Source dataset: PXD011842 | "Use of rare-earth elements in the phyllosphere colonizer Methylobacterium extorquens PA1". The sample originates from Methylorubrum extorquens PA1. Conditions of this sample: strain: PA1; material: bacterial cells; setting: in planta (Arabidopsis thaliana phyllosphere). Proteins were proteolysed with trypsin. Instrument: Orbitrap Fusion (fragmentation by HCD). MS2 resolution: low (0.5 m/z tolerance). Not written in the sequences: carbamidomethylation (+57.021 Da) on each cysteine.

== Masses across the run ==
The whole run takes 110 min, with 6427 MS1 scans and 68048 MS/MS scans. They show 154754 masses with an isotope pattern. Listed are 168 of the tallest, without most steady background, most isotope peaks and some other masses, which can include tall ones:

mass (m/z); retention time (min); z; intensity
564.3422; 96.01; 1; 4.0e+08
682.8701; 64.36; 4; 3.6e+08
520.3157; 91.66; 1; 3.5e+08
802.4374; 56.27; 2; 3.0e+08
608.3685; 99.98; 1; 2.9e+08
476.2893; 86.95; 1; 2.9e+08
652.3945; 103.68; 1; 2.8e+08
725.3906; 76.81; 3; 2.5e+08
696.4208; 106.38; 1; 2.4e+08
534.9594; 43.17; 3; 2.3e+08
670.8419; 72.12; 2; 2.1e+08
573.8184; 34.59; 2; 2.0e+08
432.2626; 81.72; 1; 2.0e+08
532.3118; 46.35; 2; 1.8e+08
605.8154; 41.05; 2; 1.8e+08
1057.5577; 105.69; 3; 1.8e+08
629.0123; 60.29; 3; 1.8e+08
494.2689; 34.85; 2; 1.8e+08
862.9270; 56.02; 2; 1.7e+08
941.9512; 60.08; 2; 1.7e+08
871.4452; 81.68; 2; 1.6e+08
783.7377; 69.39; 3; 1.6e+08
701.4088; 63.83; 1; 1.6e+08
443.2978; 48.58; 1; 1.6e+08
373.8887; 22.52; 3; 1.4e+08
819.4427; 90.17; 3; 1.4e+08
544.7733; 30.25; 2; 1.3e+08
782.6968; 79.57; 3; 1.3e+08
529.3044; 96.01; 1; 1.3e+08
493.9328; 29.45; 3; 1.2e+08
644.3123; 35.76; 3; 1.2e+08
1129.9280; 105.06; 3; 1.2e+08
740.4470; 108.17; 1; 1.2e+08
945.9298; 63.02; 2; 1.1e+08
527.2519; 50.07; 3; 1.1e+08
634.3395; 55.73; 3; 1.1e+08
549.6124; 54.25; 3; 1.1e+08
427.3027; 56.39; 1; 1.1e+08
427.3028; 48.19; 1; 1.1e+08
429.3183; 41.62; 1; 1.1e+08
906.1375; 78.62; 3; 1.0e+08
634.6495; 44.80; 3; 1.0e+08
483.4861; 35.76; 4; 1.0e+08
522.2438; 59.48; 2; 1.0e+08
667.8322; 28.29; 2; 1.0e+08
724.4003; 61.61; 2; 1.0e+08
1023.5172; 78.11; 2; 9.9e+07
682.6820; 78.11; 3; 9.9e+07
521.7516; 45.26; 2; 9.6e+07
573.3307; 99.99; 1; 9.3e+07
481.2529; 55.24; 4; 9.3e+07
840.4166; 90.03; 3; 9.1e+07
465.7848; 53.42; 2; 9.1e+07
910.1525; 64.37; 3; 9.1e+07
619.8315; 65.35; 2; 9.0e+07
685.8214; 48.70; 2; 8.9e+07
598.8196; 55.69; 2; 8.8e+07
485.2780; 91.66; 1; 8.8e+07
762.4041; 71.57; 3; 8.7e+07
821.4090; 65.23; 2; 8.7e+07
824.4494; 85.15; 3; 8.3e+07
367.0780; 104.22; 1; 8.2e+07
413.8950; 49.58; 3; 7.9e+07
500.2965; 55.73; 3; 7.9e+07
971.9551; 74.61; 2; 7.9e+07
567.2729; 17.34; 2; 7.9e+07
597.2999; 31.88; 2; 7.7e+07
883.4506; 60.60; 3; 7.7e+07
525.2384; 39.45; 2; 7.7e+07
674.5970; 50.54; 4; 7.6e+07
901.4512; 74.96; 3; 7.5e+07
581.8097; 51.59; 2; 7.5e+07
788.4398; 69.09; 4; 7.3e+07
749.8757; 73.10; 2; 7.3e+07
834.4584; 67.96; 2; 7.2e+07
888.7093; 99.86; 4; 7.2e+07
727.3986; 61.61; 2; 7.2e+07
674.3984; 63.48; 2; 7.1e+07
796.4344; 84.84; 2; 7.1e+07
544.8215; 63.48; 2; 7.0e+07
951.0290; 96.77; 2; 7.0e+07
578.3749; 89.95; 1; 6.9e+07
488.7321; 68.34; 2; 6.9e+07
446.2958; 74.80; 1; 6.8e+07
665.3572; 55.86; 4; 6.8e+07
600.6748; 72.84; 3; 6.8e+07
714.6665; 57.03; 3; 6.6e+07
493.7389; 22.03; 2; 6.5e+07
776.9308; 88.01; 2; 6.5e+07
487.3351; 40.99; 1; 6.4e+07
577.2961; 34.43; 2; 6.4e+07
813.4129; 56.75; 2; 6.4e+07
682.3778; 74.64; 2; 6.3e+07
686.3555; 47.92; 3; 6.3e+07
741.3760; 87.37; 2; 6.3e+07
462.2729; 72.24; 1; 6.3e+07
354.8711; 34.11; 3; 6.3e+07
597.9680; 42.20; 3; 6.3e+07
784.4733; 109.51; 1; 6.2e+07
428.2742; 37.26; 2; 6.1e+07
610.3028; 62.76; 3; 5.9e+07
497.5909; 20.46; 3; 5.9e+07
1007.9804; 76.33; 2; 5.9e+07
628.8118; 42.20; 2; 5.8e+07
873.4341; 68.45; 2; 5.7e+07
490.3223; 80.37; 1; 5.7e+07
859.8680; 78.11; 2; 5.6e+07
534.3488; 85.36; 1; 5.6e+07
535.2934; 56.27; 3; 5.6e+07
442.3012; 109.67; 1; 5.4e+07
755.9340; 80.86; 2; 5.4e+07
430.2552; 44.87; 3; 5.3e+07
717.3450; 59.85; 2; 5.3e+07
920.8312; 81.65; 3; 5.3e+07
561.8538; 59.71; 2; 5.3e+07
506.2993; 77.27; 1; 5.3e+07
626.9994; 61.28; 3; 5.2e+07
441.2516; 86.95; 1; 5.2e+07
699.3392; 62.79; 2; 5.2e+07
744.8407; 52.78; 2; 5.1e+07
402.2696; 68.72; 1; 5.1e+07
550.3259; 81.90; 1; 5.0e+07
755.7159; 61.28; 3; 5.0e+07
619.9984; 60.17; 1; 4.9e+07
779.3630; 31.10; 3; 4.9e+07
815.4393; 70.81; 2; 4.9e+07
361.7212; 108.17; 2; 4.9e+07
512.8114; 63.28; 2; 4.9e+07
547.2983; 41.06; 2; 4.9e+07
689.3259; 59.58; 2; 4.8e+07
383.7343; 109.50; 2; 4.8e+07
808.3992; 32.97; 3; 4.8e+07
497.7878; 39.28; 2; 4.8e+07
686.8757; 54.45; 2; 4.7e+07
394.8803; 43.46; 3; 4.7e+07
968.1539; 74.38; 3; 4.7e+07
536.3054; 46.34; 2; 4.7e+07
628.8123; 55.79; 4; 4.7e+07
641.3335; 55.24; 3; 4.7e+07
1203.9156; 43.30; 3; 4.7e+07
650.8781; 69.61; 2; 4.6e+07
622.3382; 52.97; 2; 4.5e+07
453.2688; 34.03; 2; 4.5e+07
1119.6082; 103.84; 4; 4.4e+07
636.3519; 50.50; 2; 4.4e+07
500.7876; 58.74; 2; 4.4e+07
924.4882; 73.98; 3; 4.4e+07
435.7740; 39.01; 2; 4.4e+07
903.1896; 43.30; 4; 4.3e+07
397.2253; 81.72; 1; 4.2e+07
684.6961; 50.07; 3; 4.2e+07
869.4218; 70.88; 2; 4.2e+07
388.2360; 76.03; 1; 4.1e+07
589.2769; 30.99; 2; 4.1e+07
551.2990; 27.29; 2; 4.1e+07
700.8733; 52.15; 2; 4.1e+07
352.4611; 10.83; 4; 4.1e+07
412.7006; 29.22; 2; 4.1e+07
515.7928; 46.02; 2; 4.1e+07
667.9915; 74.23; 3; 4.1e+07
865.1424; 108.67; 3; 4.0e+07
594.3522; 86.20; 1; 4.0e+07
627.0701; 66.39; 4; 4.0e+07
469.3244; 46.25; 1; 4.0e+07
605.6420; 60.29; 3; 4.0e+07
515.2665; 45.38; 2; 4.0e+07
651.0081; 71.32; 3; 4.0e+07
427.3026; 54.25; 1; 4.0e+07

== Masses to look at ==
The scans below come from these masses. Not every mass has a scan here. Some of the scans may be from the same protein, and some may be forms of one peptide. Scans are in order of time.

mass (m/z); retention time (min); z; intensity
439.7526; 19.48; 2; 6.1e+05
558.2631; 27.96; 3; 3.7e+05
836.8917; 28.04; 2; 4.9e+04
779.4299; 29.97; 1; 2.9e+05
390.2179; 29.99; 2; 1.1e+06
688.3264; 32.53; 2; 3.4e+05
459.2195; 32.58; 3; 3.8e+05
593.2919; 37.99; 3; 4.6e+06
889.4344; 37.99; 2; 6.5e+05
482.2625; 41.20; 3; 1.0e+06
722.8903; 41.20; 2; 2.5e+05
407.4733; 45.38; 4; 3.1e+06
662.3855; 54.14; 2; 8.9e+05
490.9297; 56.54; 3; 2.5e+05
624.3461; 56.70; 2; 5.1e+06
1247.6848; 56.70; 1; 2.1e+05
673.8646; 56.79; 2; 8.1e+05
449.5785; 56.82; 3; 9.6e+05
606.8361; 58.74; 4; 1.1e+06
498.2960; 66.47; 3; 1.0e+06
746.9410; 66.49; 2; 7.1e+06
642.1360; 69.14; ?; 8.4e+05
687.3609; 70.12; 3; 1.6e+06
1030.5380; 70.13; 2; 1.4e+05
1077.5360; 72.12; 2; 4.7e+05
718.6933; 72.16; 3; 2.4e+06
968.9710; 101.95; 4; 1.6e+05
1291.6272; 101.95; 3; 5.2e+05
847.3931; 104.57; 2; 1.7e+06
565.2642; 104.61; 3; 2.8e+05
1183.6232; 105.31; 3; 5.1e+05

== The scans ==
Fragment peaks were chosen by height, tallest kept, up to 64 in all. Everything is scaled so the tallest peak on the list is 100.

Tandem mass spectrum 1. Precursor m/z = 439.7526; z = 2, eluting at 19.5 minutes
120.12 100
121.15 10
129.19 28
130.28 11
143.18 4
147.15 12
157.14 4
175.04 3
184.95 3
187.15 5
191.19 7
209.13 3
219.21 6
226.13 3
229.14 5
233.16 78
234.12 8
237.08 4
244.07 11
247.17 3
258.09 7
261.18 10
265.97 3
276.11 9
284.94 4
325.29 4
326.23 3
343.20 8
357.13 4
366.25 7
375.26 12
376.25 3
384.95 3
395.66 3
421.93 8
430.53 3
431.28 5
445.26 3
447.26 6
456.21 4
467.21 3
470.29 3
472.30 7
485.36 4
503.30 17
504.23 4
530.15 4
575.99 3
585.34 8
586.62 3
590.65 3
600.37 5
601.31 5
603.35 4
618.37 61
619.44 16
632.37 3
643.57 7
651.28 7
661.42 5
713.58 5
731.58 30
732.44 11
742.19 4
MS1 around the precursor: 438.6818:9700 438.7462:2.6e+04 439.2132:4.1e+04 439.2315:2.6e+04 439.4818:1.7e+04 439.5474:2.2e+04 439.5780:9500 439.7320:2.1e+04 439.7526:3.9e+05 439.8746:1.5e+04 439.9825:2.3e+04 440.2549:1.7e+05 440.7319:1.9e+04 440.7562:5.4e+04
First choice: FLDKVEK
ID confidence: secure
What each peak is: 147.15 (y1), 276.11 (y2), 375.26 (y3), 503.30 (y4), 618.37 (y5), 731.58 (y6), 261.18 (b2), 376.25 (b3), 603.35 (b5), 732.44 (b6), 129.19 (y1-H2O), 485.36 (y4-H2O), 600.37 (y5-H2O), 585.34 (b5-H2O), 233.16 (a2), 619.44 (y5 iso1)

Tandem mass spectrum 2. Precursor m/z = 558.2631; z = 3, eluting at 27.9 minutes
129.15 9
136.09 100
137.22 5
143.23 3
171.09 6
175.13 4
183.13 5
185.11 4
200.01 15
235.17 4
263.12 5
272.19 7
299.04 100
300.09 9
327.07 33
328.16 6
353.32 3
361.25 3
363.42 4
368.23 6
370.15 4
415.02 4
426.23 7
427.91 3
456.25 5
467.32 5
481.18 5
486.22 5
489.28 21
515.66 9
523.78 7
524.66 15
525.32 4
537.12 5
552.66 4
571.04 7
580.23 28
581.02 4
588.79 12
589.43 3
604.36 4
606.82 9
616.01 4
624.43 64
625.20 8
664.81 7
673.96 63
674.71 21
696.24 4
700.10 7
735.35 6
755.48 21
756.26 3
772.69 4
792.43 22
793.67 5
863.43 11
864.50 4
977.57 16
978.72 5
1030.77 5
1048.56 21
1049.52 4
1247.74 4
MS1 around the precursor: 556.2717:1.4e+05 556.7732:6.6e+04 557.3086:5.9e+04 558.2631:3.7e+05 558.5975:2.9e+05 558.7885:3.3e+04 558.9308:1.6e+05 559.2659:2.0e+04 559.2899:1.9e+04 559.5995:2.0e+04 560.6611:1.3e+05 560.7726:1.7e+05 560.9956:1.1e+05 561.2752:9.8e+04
First choice: YYVAQANAGMDEGRK
ID confidence: secure
What each peak is: 604.36 (y5), 735.35 (y6), 368.23 (y6^2), 792.43 (y7), 863.43 (y8), 977.57 (y9), 1048.56 (y10), 524.66 (y10^2), 588.79 (y11^2), 1247.74 (y12), 624.43 (y12^2), 673.96 (y13^2), 327.07 (b2), 426.23 (b3), 696.24 (b6), 129.15 (y1-H2O), 299.04 (a2), 489.28 (y4 or y9^2), 580.23 (y11-H2O^2 or y11-NH3^2), 136.09 (Y immonium), 864.50 (y8 iso1), 978.72 (y9 iso1), 1049.52 (y10 iso1)

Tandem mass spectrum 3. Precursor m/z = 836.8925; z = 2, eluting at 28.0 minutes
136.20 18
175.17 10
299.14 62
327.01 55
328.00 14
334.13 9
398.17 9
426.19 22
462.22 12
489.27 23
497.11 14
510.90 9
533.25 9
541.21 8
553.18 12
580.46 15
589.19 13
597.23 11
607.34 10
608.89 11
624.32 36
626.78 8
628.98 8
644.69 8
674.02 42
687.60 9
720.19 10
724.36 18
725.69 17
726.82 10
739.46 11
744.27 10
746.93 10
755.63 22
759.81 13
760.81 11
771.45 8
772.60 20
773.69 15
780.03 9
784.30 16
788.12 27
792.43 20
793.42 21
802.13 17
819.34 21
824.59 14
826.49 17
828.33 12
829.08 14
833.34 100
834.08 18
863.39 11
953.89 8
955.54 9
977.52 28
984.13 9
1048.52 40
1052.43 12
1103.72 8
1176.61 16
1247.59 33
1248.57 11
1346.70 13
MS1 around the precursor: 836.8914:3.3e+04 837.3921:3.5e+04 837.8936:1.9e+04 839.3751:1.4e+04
The same neutral mass as scan 2, in a different charge state and at about the same time. Recurring here: that scan's b3, y7, y8, y9, y10, y12, y12^2 and y13^2.
First choice: YYVAQANAGMDEGRK
ID confidence: secure
What each peak is: 489.27 (y4), 792.43 (y7), 863.39 (y8), 977.52 (y9), 1048.52 (y10), 1176.61 (y11), 1247.59 (y12), 624.32 (y12^2), 1346.70 (y13), 674.02 (y13^2), 327.01 (b2), 426.19 (b3), 497.11 (b4), 607.34 (b5-H2O), 793.42 (b7-NH3), 1052.43 (b10-NH3), 299.14 (a2), 398.17 (a3), 597.23 (a5), 1248.57 (y12 iso1)

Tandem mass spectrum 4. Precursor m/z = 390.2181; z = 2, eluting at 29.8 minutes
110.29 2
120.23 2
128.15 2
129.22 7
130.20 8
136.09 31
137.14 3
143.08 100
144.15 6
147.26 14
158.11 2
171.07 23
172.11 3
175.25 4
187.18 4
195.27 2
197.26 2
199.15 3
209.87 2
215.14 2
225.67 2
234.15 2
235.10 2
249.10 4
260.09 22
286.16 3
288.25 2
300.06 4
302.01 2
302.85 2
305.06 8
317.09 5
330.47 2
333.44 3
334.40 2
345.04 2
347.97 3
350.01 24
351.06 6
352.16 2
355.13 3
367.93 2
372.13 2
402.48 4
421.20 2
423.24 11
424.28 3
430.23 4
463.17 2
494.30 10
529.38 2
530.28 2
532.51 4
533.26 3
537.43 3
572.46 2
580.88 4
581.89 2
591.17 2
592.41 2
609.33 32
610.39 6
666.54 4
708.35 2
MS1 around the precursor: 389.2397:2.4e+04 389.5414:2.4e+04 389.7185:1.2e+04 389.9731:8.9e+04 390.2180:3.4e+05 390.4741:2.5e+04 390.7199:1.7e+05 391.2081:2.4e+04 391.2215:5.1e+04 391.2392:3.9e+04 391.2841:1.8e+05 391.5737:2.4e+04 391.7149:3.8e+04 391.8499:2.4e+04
First choice: AVDAYLK
ID confidence: probable
What each peak is: 147.26 (y1), 260.09 (y2), 423.24 (y3), 494.30 (y4), 609.33 (y5), 305.06 (y5^2), 708.35 (y6), 171.07 (b2), 286.16 (b3), 143.08 (a2), 136.09 (Y immonium), 424.28 (y3 iso1), 610.39 (y5 iso1)

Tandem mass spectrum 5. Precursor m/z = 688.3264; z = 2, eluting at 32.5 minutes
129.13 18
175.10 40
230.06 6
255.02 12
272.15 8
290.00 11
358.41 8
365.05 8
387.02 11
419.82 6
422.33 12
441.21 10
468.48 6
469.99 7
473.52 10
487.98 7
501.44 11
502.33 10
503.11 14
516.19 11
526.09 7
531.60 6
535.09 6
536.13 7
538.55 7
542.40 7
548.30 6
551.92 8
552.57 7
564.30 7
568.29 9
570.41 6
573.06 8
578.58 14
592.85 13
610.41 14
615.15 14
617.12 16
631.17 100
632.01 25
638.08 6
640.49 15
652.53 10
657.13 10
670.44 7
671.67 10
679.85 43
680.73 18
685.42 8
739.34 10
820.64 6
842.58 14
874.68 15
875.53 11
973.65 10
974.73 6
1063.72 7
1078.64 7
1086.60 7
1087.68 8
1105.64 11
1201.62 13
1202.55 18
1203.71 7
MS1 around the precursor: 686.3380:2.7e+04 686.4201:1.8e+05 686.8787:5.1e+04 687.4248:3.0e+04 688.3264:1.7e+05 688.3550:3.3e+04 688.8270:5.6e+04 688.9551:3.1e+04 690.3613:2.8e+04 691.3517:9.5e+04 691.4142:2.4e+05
First choice: DRDDEQTILDR
ID confidence: secure
What each peak is: 175.10 (y1), 290.00 (y2), 516.19 (y4), 617.12 (y5), 387.02 (b3), 631.17 (b5), 1201.62 (b10), 255.02 (b2-NH3), 632.01 (b5 iso1)

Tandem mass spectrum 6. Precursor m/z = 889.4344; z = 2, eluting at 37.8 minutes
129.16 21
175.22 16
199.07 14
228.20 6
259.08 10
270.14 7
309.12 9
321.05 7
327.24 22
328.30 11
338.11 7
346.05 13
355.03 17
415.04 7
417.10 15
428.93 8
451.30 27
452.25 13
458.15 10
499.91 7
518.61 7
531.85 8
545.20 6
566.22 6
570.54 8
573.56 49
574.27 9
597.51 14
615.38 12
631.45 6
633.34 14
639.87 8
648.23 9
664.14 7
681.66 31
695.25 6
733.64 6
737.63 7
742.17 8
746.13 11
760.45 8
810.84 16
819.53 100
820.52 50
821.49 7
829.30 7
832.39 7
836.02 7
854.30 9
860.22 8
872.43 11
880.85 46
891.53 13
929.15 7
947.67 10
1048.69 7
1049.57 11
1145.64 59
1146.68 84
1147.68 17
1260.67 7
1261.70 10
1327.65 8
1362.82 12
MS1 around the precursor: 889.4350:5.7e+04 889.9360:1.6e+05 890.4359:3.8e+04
First choice: ASEETDPTKPGVDIYR
ID confidence: secure
What each peak is: 175.22 (y1), 338.11 (y2), 451.30 (y3), 566.22 (y4), 819.53 (y7), 947.67 (y8), 1048.69 (y9), 1145.64 (y10), 573.56 (y10^2), 1260.67 (y11), 681.66 (y12^2), 746.13 (y13^2), 854.30 (y15^2), 417.10 (b4), 633.34 (b6), 1327.65 (b13), 270.14 (b3-H2O), 615.38 (b6-H2O), 880.85 (prec-H2O^2), 820.52 (y7 iso1)

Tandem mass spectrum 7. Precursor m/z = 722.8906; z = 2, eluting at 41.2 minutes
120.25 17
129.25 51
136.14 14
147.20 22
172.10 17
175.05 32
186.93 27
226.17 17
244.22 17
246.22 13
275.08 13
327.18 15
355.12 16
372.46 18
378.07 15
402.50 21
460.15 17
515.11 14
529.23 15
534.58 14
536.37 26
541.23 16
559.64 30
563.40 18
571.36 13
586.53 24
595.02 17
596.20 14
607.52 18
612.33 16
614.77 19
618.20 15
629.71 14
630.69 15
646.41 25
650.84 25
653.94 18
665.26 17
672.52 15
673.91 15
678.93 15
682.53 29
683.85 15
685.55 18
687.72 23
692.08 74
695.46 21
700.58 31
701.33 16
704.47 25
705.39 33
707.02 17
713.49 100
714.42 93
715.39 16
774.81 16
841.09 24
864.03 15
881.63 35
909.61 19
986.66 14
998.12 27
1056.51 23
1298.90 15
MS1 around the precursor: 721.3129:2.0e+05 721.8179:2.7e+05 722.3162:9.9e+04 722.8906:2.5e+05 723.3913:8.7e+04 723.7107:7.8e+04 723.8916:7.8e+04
First choice: RGVPMATPVFNGAK
ID confidence: secure
What each peak is: 147.20 (y1), 536.37 (y5), 541.23 (b5), 612.33 (b6), 713.49 (b7), 909.61 (b9), 1056.51 (b10), 695.46 (b7-H2O), 881.63 (a9), 129.25 (a1 or y1-H2O), 120.25 (F immonium)

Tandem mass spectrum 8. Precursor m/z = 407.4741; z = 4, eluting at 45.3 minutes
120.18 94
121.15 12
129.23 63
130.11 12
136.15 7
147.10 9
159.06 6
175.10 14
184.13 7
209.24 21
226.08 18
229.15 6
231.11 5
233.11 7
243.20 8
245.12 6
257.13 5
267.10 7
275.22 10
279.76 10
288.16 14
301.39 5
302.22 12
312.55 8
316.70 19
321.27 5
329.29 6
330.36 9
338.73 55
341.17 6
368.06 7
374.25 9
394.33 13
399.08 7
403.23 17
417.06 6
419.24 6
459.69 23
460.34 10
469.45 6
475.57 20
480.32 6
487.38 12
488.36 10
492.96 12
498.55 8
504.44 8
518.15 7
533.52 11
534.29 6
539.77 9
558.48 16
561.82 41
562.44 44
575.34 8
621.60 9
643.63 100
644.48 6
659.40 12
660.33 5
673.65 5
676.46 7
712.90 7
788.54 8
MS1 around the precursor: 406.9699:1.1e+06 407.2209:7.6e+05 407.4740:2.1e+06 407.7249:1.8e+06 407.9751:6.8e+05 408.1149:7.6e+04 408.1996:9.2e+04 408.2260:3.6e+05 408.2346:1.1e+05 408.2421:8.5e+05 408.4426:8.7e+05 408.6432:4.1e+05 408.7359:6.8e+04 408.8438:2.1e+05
First choice: VNKYGFIETPFRR
ID confidence: secure
What each peak is: 175.10 (y1), 575.34 (y4), 288.16 (y4^2), 676.46 (y5), 338.73 (y5^2), 459.69 (y7^2), 533.52 (y8^2), 561.82 (y9^2), 643.63 (y10^2), 659.40 (y5-NH3), 120.18 (F immonium), 136.15 (Y immonium), 660.33 (y5-NH3 iso1)

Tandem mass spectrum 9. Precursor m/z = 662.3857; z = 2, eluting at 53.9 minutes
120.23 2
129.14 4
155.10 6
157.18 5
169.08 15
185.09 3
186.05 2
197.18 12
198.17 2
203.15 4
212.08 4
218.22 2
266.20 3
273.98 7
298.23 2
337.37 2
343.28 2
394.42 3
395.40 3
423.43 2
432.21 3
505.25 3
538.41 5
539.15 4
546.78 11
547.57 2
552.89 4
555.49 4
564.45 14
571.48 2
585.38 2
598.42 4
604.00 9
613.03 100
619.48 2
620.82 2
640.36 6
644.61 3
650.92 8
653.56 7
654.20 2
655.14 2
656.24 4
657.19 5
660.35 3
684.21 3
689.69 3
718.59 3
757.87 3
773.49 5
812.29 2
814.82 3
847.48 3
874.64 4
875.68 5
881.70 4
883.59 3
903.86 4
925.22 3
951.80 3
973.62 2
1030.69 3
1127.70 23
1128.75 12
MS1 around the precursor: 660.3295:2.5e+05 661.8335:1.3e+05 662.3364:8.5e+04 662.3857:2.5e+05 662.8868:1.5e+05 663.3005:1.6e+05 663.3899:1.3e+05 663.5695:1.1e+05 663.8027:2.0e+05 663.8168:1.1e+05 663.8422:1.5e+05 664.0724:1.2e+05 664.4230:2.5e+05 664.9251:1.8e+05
First choice: VPPGVTGTIVEVR
ID confidence: secure
What each peak is: 773.49 (y7), 874.64 (y8), 973.62 (y9), 1030.69 (y10), 1127.70 (y11), 564.45 (y11^2), 613.03 (y12^2), 197.18 (b2), 157.18 (y1-H2O), 598.42 (y5-NH3), 604.00 (y12-H2O^2), 432.21 (b5-H2O), 169.08 (a2), 266.20 (a3), 1128.75 (y11 iso1)

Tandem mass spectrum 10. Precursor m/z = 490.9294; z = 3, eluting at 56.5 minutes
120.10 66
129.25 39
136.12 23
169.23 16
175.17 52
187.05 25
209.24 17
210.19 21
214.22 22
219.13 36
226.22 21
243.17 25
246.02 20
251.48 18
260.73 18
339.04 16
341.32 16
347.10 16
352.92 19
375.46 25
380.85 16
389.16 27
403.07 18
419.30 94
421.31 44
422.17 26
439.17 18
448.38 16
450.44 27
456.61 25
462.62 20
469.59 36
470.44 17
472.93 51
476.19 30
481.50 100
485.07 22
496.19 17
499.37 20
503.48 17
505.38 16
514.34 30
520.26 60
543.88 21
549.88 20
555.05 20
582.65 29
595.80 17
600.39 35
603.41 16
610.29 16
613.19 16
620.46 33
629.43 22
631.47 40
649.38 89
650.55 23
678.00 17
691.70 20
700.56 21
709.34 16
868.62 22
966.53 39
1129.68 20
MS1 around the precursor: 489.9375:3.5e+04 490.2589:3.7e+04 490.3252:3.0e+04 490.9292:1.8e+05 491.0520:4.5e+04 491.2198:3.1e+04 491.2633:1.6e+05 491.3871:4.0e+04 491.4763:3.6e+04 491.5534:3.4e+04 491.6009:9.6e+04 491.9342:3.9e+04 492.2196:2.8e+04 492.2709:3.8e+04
Compared with scan 8, this peptide measures about 156.10 Da lighter. Recurring here: that scan's y1. Shifted by that mass, divided by the ion's charge: scan 8's y4 to 419.30 (y3 here), y4^2 to 210.19 (y3^2 here), y5 to 520.26 (y4 here), y5^2 to 260.73 (y4^2 here).
First choice: VNKYGFIETPFR
ID confidence: secure
What each peak is: 175.17 (y1), 419.30 (y3), 210.19 (y3^2), 520.26 (y4), 260.73 (y4^2), 649.38 (y5), 966.53 (y8), 1129.68 (y9), 629.43 (y10^2), 214.22 (b2), 505.38 (b4), 709.34 (b6), 476.19 (b8^2), 485.07 (prec-H2O^3), 120.10 (F immonium), 136.12 (Y immonium), 650.55 (y5 iso1)

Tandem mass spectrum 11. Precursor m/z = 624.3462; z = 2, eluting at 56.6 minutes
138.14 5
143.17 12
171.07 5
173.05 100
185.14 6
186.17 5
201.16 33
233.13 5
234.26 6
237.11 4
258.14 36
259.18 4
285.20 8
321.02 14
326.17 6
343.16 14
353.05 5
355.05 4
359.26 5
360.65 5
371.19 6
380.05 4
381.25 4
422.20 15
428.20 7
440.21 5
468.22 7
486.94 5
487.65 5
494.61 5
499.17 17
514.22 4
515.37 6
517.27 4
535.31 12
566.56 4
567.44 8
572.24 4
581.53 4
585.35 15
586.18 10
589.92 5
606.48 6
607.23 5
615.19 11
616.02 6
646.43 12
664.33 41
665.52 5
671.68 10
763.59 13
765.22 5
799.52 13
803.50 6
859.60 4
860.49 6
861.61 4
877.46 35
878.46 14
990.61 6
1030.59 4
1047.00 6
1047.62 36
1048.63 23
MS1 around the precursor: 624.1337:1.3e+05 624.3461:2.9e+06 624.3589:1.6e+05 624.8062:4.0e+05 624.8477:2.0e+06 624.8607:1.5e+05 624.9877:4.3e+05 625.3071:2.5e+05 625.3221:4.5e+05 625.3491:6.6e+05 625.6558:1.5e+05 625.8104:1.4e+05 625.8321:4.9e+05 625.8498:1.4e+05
First choice: SLGLNVELTSSK
ID confidence: secure
What each peak is: 234.26 (y2), 321.02 (y3), 422.20 (y4), 535.31 (y5), 664.33 (y6), 763.59 (y7), 877.46 (y8), 990.61 (y9), 1047.62 (y10), 201.16 (b2), 258.14 (b3), 371.19 (b4), 517.27 (y5-H2O), 646.43 (y6-H2O), 860.49 (y8-NH3), 1030.59 (y10-NH3), 468.22 (b5-NH3), 173.05 (a2), 343.16 (a4), 615.19 (prec-H2O^2), 665.52 (y6 iso1), 861.61 (y8-NH3 iso1), 878.46 (y8 iso1), 1048.63 (y10 iso1)

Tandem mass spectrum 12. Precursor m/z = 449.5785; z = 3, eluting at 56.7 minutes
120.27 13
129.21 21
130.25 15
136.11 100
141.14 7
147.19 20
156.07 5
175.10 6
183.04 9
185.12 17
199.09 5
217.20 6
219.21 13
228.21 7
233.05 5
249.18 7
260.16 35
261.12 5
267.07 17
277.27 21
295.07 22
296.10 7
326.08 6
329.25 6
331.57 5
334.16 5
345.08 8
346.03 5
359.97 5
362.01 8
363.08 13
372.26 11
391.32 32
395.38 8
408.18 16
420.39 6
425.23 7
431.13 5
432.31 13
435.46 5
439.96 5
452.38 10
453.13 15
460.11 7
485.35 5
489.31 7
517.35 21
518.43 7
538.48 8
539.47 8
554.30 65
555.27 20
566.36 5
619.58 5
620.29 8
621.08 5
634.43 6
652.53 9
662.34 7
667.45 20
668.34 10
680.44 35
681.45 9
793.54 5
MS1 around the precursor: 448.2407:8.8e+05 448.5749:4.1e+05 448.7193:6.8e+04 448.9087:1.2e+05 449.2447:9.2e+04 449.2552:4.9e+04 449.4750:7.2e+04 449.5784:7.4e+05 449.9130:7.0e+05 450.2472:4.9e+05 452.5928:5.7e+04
First choice: KVTMGYIYMLK
ID confidence: secure
What each peak is: 147.19 (y1), 260.16 (y2), 391.32 (y3), 554.30 (y4), 667.45 (y5), 228.21 (b2), 329.25 (b3), 517.35 (b5), 680.44 (b6), 793.54 (b7), 129.21 (y1-H2O), 662.34 (b6-H2O), 432.31 (a4), 136.11 (Y immonium), 518.43 (b5 iso1), 555.27 (y4 iso1), 668.34 (y5 iso1), 681.45 (b6 iso1)

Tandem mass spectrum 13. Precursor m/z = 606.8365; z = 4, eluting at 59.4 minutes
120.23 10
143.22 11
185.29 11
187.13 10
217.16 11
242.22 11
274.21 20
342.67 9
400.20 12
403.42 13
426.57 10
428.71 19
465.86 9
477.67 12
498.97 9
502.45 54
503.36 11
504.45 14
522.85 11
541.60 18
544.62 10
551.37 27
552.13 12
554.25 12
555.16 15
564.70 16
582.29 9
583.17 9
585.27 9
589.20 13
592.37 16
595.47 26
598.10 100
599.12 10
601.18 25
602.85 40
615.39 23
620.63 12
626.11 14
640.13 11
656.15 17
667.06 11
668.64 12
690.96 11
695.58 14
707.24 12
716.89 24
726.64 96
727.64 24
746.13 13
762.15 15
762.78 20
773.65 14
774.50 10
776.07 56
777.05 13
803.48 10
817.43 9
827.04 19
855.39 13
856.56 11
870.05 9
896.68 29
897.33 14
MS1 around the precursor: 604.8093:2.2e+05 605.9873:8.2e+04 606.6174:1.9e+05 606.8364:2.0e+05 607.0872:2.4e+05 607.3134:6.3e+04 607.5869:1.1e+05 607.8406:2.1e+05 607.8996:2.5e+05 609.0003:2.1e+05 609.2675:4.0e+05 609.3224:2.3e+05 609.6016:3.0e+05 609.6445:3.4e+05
First choice: ASDVRDTSLRVPPGVTGTIVEVR
ID confidence: secure
What each peak is: 403.42 (y3), 502.45 (y4), 615.39 (y5), 773.65 (y7), 601.18 (b11^2), 726.64 (b14^2), 776.07 (b15^2), 855.39 (b17^2), 274.21 (y2 or b3), 503.36 (y4 iso1)

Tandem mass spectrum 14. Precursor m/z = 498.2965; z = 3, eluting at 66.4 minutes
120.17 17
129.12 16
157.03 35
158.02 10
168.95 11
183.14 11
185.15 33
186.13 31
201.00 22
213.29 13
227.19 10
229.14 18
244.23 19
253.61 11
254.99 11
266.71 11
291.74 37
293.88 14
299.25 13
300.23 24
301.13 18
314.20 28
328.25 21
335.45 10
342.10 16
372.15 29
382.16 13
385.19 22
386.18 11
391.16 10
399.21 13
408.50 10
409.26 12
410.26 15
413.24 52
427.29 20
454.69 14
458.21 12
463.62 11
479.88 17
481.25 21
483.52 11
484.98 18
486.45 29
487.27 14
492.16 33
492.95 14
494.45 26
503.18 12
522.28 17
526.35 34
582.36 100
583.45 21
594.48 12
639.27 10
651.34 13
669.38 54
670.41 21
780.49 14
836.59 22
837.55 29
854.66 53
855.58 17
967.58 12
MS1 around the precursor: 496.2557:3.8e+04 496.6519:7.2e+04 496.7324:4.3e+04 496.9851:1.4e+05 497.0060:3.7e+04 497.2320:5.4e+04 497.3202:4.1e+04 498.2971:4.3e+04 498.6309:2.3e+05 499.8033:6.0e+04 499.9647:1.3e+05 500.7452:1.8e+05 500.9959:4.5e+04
First choice: LAEVLIGQSPIAGPK
ID confidence: secure
What each peak is: 244.23 (y2), 372.15 (y4), 582.36 (y6), 291.74 (y6^2), 669.38 (y7), 335.45 (y7^2), 399.21 (y8^2), 854.66 (y9), 967.58 (y10), 185.15 (b2), 314.20 (b3), 413.24 (b4), 526.35 (b5), 129.12 (y1-H2O), 227.19 (y2-NH3), 780.49 (y8-NH3), 157.03 (a2), 583.45 (y6 iso1), 670.41 (y7 iso1), 855.58 (y9 iso1)

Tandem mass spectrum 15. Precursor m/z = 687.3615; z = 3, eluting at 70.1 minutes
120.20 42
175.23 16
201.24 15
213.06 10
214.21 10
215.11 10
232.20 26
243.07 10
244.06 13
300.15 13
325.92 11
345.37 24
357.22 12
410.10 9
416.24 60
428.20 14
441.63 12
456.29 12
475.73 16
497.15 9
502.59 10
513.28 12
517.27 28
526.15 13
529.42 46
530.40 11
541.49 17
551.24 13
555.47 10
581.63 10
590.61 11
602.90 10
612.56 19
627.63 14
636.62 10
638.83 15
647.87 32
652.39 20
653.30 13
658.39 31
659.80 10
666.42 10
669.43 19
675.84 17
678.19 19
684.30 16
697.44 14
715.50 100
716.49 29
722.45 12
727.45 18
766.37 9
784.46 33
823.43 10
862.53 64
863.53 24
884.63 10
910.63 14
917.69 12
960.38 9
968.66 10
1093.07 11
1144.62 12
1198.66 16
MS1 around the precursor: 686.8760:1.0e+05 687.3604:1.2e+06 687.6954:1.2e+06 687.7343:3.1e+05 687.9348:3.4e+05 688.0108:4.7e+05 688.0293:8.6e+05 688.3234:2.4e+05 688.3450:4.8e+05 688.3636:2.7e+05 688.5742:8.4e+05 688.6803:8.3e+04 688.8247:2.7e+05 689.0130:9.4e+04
First choice: KGEIIADGPSTEFGELALGR
ID confidence: secure
What each peak is: 175.23 (y1), 232.20 (y2), 345.37 (y3), 416.24 (y4), 529.42 (y5), 658.39 (y6), 715.50 (y7), 862.53 (y8), 590.61 (y11^2), 638.83 (y12^2), 541.49 (b5), 612.56 (b6), 727.45 (b7), 784.46 (b8), 968.66 (b10), 1198.66 (b12), 214.21 (y2-H2O), 697.44 (y7-H2O), 766.37 (b15^2 or b8-H2O), 120.20 (F immonium), 530.40 (y5 iso1), 716.49 (y7 iso1)

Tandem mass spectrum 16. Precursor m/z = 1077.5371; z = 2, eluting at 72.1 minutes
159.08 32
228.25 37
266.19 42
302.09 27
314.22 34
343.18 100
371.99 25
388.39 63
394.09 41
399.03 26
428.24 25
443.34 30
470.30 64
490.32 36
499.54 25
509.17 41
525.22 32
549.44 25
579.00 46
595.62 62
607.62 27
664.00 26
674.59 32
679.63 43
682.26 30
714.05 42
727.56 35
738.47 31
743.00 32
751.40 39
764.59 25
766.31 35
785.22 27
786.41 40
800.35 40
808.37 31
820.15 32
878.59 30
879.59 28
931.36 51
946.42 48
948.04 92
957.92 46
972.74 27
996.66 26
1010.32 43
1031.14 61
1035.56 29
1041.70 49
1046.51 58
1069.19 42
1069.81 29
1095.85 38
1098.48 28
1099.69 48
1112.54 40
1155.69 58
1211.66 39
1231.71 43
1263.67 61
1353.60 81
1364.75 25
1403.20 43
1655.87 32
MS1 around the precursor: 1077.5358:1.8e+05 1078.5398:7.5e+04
First choice: VKDGVVTDEVAYLSAMEEAK
ID confidence: probable
What each peak is: 878.59 (y8), 1041.70 (y9), 1112.54 (y10), 1211.66 (y11), 1655.87 (y15), 228.25 (b2), 343.18 (b3), 499.54 (b5)

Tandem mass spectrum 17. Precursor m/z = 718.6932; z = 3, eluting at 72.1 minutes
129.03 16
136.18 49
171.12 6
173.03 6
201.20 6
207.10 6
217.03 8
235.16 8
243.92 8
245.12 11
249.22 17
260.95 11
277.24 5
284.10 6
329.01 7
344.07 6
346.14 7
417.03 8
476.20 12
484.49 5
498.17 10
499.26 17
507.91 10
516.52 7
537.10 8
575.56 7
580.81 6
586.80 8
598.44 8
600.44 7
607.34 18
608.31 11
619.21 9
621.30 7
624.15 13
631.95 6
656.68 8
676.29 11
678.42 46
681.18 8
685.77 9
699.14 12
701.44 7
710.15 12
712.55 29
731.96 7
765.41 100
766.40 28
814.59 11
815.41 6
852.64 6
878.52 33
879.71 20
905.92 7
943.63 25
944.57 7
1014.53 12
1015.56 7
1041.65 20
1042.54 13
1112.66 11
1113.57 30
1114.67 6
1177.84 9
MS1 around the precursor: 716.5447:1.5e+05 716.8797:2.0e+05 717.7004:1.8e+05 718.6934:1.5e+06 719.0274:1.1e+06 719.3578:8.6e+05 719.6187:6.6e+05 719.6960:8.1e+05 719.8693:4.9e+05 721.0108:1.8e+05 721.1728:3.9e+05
The same neutral mass as scan 16, at another charge and at about the same time. Recurring here: that scan's b5, y8, y9 and y10.
First choice: VKDGVVTDEVAYLSAMEEAK
ID confidence: secure
What each peak is: 476.20 (y4), 607.34 (y5), 678.42 (y6), 765.41 (y7), 878.52 (y8), 1041.65 (y9), 1112.66 (y10), 499.26 (b5), 598.44 (b6), 814.59 (b8), 943.63 (b9), 1113.57 (b11), 129.03 (y1-H2O), 136.18 (Y immonium), 766.40 (y7 iso1), 815.41 (b8 iso1), 879.71 (y8 iso1), 944.57 (b9 iso1), 1114.67 (b11 iso1)

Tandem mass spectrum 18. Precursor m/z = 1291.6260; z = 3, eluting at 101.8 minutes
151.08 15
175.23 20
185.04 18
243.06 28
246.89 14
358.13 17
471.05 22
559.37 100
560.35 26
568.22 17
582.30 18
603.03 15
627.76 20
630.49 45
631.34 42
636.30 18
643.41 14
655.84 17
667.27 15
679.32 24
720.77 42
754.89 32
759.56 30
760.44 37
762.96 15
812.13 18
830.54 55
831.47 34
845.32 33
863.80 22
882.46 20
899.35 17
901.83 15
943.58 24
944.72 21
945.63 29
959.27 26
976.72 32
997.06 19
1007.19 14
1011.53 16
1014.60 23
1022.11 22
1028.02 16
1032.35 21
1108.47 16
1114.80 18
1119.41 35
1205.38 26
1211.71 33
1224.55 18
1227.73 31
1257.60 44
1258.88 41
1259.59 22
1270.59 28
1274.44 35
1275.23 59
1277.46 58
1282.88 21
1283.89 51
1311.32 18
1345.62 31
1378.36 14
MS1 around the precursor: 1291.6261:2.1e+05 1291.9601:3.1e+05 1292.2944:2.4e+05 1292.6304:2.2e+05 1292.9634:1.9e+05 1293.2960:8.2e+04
First choice: NQDIAPLRAEMEAIYSPSELEGLSDEALAEAGNNVR
ID confidence: probable
What each peak is: 175.23 (y1), 559.37 (y5), 630.49 (y6), 759.56 (y7), 830.54 (y8), 943.58 (y9), 1014.60 (y10), 1258.88 (y12), 1345.62 (y13), 243.06 (b2), 358.13 (b3), 720.77 (b13^2), 560.35 (y5 iso1), 831.47 (y8 iso1)

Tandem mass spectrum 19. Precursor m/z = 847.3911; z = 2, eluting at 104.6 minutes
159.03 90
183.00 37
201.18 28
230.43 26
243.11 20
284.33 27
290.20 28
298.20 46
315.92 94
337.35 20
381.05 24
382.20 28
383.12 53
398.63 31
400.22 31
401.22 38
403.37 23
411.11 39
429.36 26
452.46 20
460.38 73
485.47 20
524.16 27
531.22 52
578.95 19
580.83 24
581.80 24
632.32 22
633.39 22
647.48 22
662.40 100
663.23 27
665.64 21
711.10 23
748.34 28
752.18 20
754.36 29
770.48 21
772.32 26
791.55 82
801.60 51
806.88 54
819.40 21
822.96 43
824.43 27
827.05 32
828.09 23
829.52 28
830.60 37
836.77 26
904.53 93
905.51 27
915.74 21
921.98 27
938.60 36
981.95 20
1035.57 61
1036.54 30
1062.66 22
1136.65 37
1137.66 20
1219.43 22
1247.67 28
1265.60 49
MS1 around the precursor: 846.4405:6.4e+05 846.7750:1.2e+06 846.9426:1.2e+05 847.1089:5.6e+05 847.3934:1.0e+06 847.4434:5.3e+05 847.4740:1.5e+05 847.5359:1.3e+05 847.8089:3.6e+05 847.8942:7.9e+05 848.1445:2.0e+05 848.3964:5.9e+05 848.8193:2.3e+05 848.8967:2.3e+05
First choice: EADIETMLEMAGLDR
ID confidence: secure
What each peak is: 290.20 (y2), 403.37 (y3), 460.38 (y4), 531.22 (y5), 662.40 (y6), 791.55 (y7), 904.53 (y8), 1035.57 (y9), 1136.65 (y10), 1265.60 (y11), 201.18 (b2), 429.36 (b4), 1247.67 (y11-H2O), 183.00 (b2-H2O), 298.20 (b3-H2O), 411.11 (b4-H2O), 772.32 (b7-H2O), 663.23 (y6 iso1), 905.51 (y8 iso1), 1036.54 (y9 iso1), 1137.66 (y10 iso1)

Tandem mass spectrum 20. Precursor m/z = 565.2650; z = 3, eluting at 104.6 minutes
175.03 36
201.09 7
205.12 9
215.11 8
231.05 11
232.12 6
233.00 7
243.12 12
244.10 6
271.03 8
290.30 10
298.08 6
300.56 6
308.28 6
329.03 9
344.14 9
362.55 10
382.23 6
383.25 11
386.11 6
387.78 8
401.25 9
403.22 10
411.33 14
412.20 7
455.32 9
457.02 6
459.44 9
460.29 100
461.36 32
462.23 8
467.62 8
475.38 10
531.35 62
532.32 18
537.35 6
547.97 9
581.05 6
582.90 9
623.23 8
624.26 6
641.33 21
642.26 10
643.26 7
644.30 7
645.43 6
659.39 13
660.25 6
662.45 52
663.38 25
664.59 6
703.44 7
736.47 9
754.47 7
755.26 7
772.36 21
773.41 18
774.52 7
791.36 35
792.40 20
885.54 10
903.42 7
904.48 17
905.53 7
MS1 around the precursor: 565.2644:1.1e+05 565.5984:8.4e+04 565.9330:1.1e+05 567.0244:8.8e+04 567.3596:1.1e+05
Same neutral mass as scan 19, in a different charge state and at about the same time. Recurring here: that scan's b2, y2, y3, y4, y5, y6, y7 and y8.
First choice: EADIETMLEMAGLDR
ID confidence: secure
What each peak is: 175.03 (y1), 290.30 (y2), 403.22 (y3), 460.29 (y4), 531.35 (y5), 662.45 (y6), 791.36 (y7), 904.48 (y8), 201.09 (b2), 659.39 (b6), 903.42 (b8), 298.08 (b3-H2O), 641.33 (b6-H2O), 772.36 (b7-H2O), 401.25 (a4), 461.36 (y4 iso1), 532.32 (y5 iso1), 642.26 (b6-H2O iso1), 660.25 (b6 iso1), 663.38 (y6 iso1), 792.40 (y7 iso1), 905.53 (y8 iso1)

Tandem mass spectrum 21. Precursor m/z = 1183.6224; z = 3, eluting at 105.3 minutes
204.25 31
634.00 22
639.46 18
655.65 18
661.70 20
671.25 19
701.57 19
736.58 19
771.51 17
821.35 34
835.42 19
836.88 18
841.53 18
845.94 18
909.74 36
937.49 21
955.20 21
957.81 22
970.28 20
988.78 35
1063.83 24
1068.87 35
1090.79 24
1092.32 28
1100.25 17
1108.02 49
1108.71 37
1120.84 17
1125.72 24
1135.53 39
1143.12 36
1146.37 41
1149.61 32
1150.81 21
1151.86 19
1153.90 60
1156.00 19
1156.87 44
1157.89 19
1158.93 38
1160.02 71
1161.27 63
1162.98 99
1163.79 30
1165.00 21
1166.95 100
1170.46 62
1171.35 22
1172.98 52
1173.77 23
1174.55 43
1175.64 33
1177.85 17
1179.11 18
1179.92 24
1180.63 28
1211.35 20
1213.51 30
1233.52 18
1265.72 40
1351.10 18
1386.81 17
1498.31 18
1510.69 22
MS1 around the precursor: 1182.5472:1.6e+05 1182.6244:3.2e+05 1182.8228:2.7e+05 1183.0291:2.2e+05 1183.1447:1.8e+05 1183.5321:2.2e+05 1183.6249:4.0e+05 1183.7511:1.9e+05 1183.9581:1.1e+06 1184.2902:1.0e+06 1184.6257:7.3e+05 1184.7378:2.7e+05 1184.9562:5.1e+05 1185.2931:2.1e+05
First choice: DIPNVSEEALKNLDEAGIVYIGAEVHAGDILVGK
ID confidence: probable
What each peak is: 204.25 (y2), 701.57 (y7), 909.74 (y9), 1265.72 (y13), 771.51 (y15^2), 821.35 (y16^2), 671.25 (y20^3), 1063.83 (y21^2), 1108.02 (y32^3), 1068.87 (b10), 955.20 (b18^2), 937.49 (b9-H2O)

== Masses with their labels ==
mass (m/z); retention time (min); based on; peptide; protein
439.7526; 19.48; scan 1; FLDKVEK; rpoB
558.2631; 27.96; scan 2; YYVAQANAGMDEGRK; rpoB
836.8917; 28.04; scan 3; YYVAQANAGMDEGRK; rpoB
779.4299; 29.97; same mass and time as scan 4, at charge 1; AVDAYLK; rpoB
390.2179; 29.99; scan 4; AVDAYLK; rpoB
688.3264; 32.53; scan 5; DRDDEQTILDR; rpoB
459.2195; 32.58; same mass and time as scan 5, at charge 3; DRDDEQTILDR; rpoB
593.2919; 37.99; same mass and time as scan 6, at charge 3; ASEETDPTKPGVDIYR; rpoB
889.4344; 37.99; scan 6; ASEETDPTKPGVDIYR; rpoB
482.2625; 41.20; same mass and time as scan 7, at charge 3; RGVPMATPVFNGAK; rpoB
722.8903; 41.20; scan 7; RGVPMATPVFNGAK; rpoB
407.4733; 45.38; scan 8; VNKYGFIETPFRR; rpoB
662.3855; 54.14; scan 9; VPPGVTGTIVEVR; rpoB
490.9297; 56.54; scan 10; VNKYGFIETPFR; rpoB
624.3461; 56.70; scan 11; SLGLNVELTSSK; rpoB
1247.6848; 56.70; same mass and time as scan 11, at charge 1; SLGLNVELTSSK; rpoB
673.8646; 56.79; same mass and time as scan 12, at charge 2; KVTMGYIYMLK; rpoB
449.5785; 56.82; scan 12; KVTMGYIYMLK; rpoB
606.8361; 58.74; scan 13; ASDVRDTSLRVPPGVTGTIVEVR; rpoB
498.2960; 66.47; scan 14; LAEVLIGQSPIAGPK; rpoB
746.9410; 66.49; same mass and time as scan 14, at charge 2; LAEVLIGQSPIAGPK; rpoB
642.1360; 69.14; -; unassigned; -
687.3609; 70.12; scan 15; KGEIIADGPSTEFGELALGR; rpoB
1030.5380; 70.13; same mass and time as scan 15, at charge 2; KGEIIADGPSTEFGELALGR; rpoB
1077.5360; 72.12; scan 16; VKDGVVTDEVAYLSAMEEAK; rpoB
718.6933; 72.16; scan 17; VKDGVVTDEVAYLSAMEEAK; rpoB
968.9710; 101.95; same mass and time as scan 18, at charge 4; NQDIAPLRAEMEAIYSPSELEGLSDEALAEAGNNVR; rpoB
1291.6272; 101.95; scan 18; NQDIAPLRAEMEAIYSPSELEGLSDEALAEAGNNVR; rpoB
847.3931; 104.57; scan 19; EADIETMLEMAGLDR; rpoB
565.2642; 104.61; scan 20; EADIETMLEMAGLDR; rpoB
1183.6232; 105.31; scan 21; DIPNVSEEALKNLDEAGIVYIGAEVHAGDILVGK; rpoB

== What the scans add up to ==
- Scans 1, 2, 3, 4, 5, 6, 7, 8, 9, 10, 11, 12, 13, 14, 15, 16, 17, 18, 19, 20 and 21: 18 peptides of DNA-directed RNA polymerase subunit beta (rpoB, A9W8N8, Methylorubrum extorquens). These scans cover residues 589-636, 744-759, 786-805, 860-893, 917-939, 966-976, 982-996, 1049-1055, 1151-1222, 1240-1250 and 1348-1359 of its 1376 residues.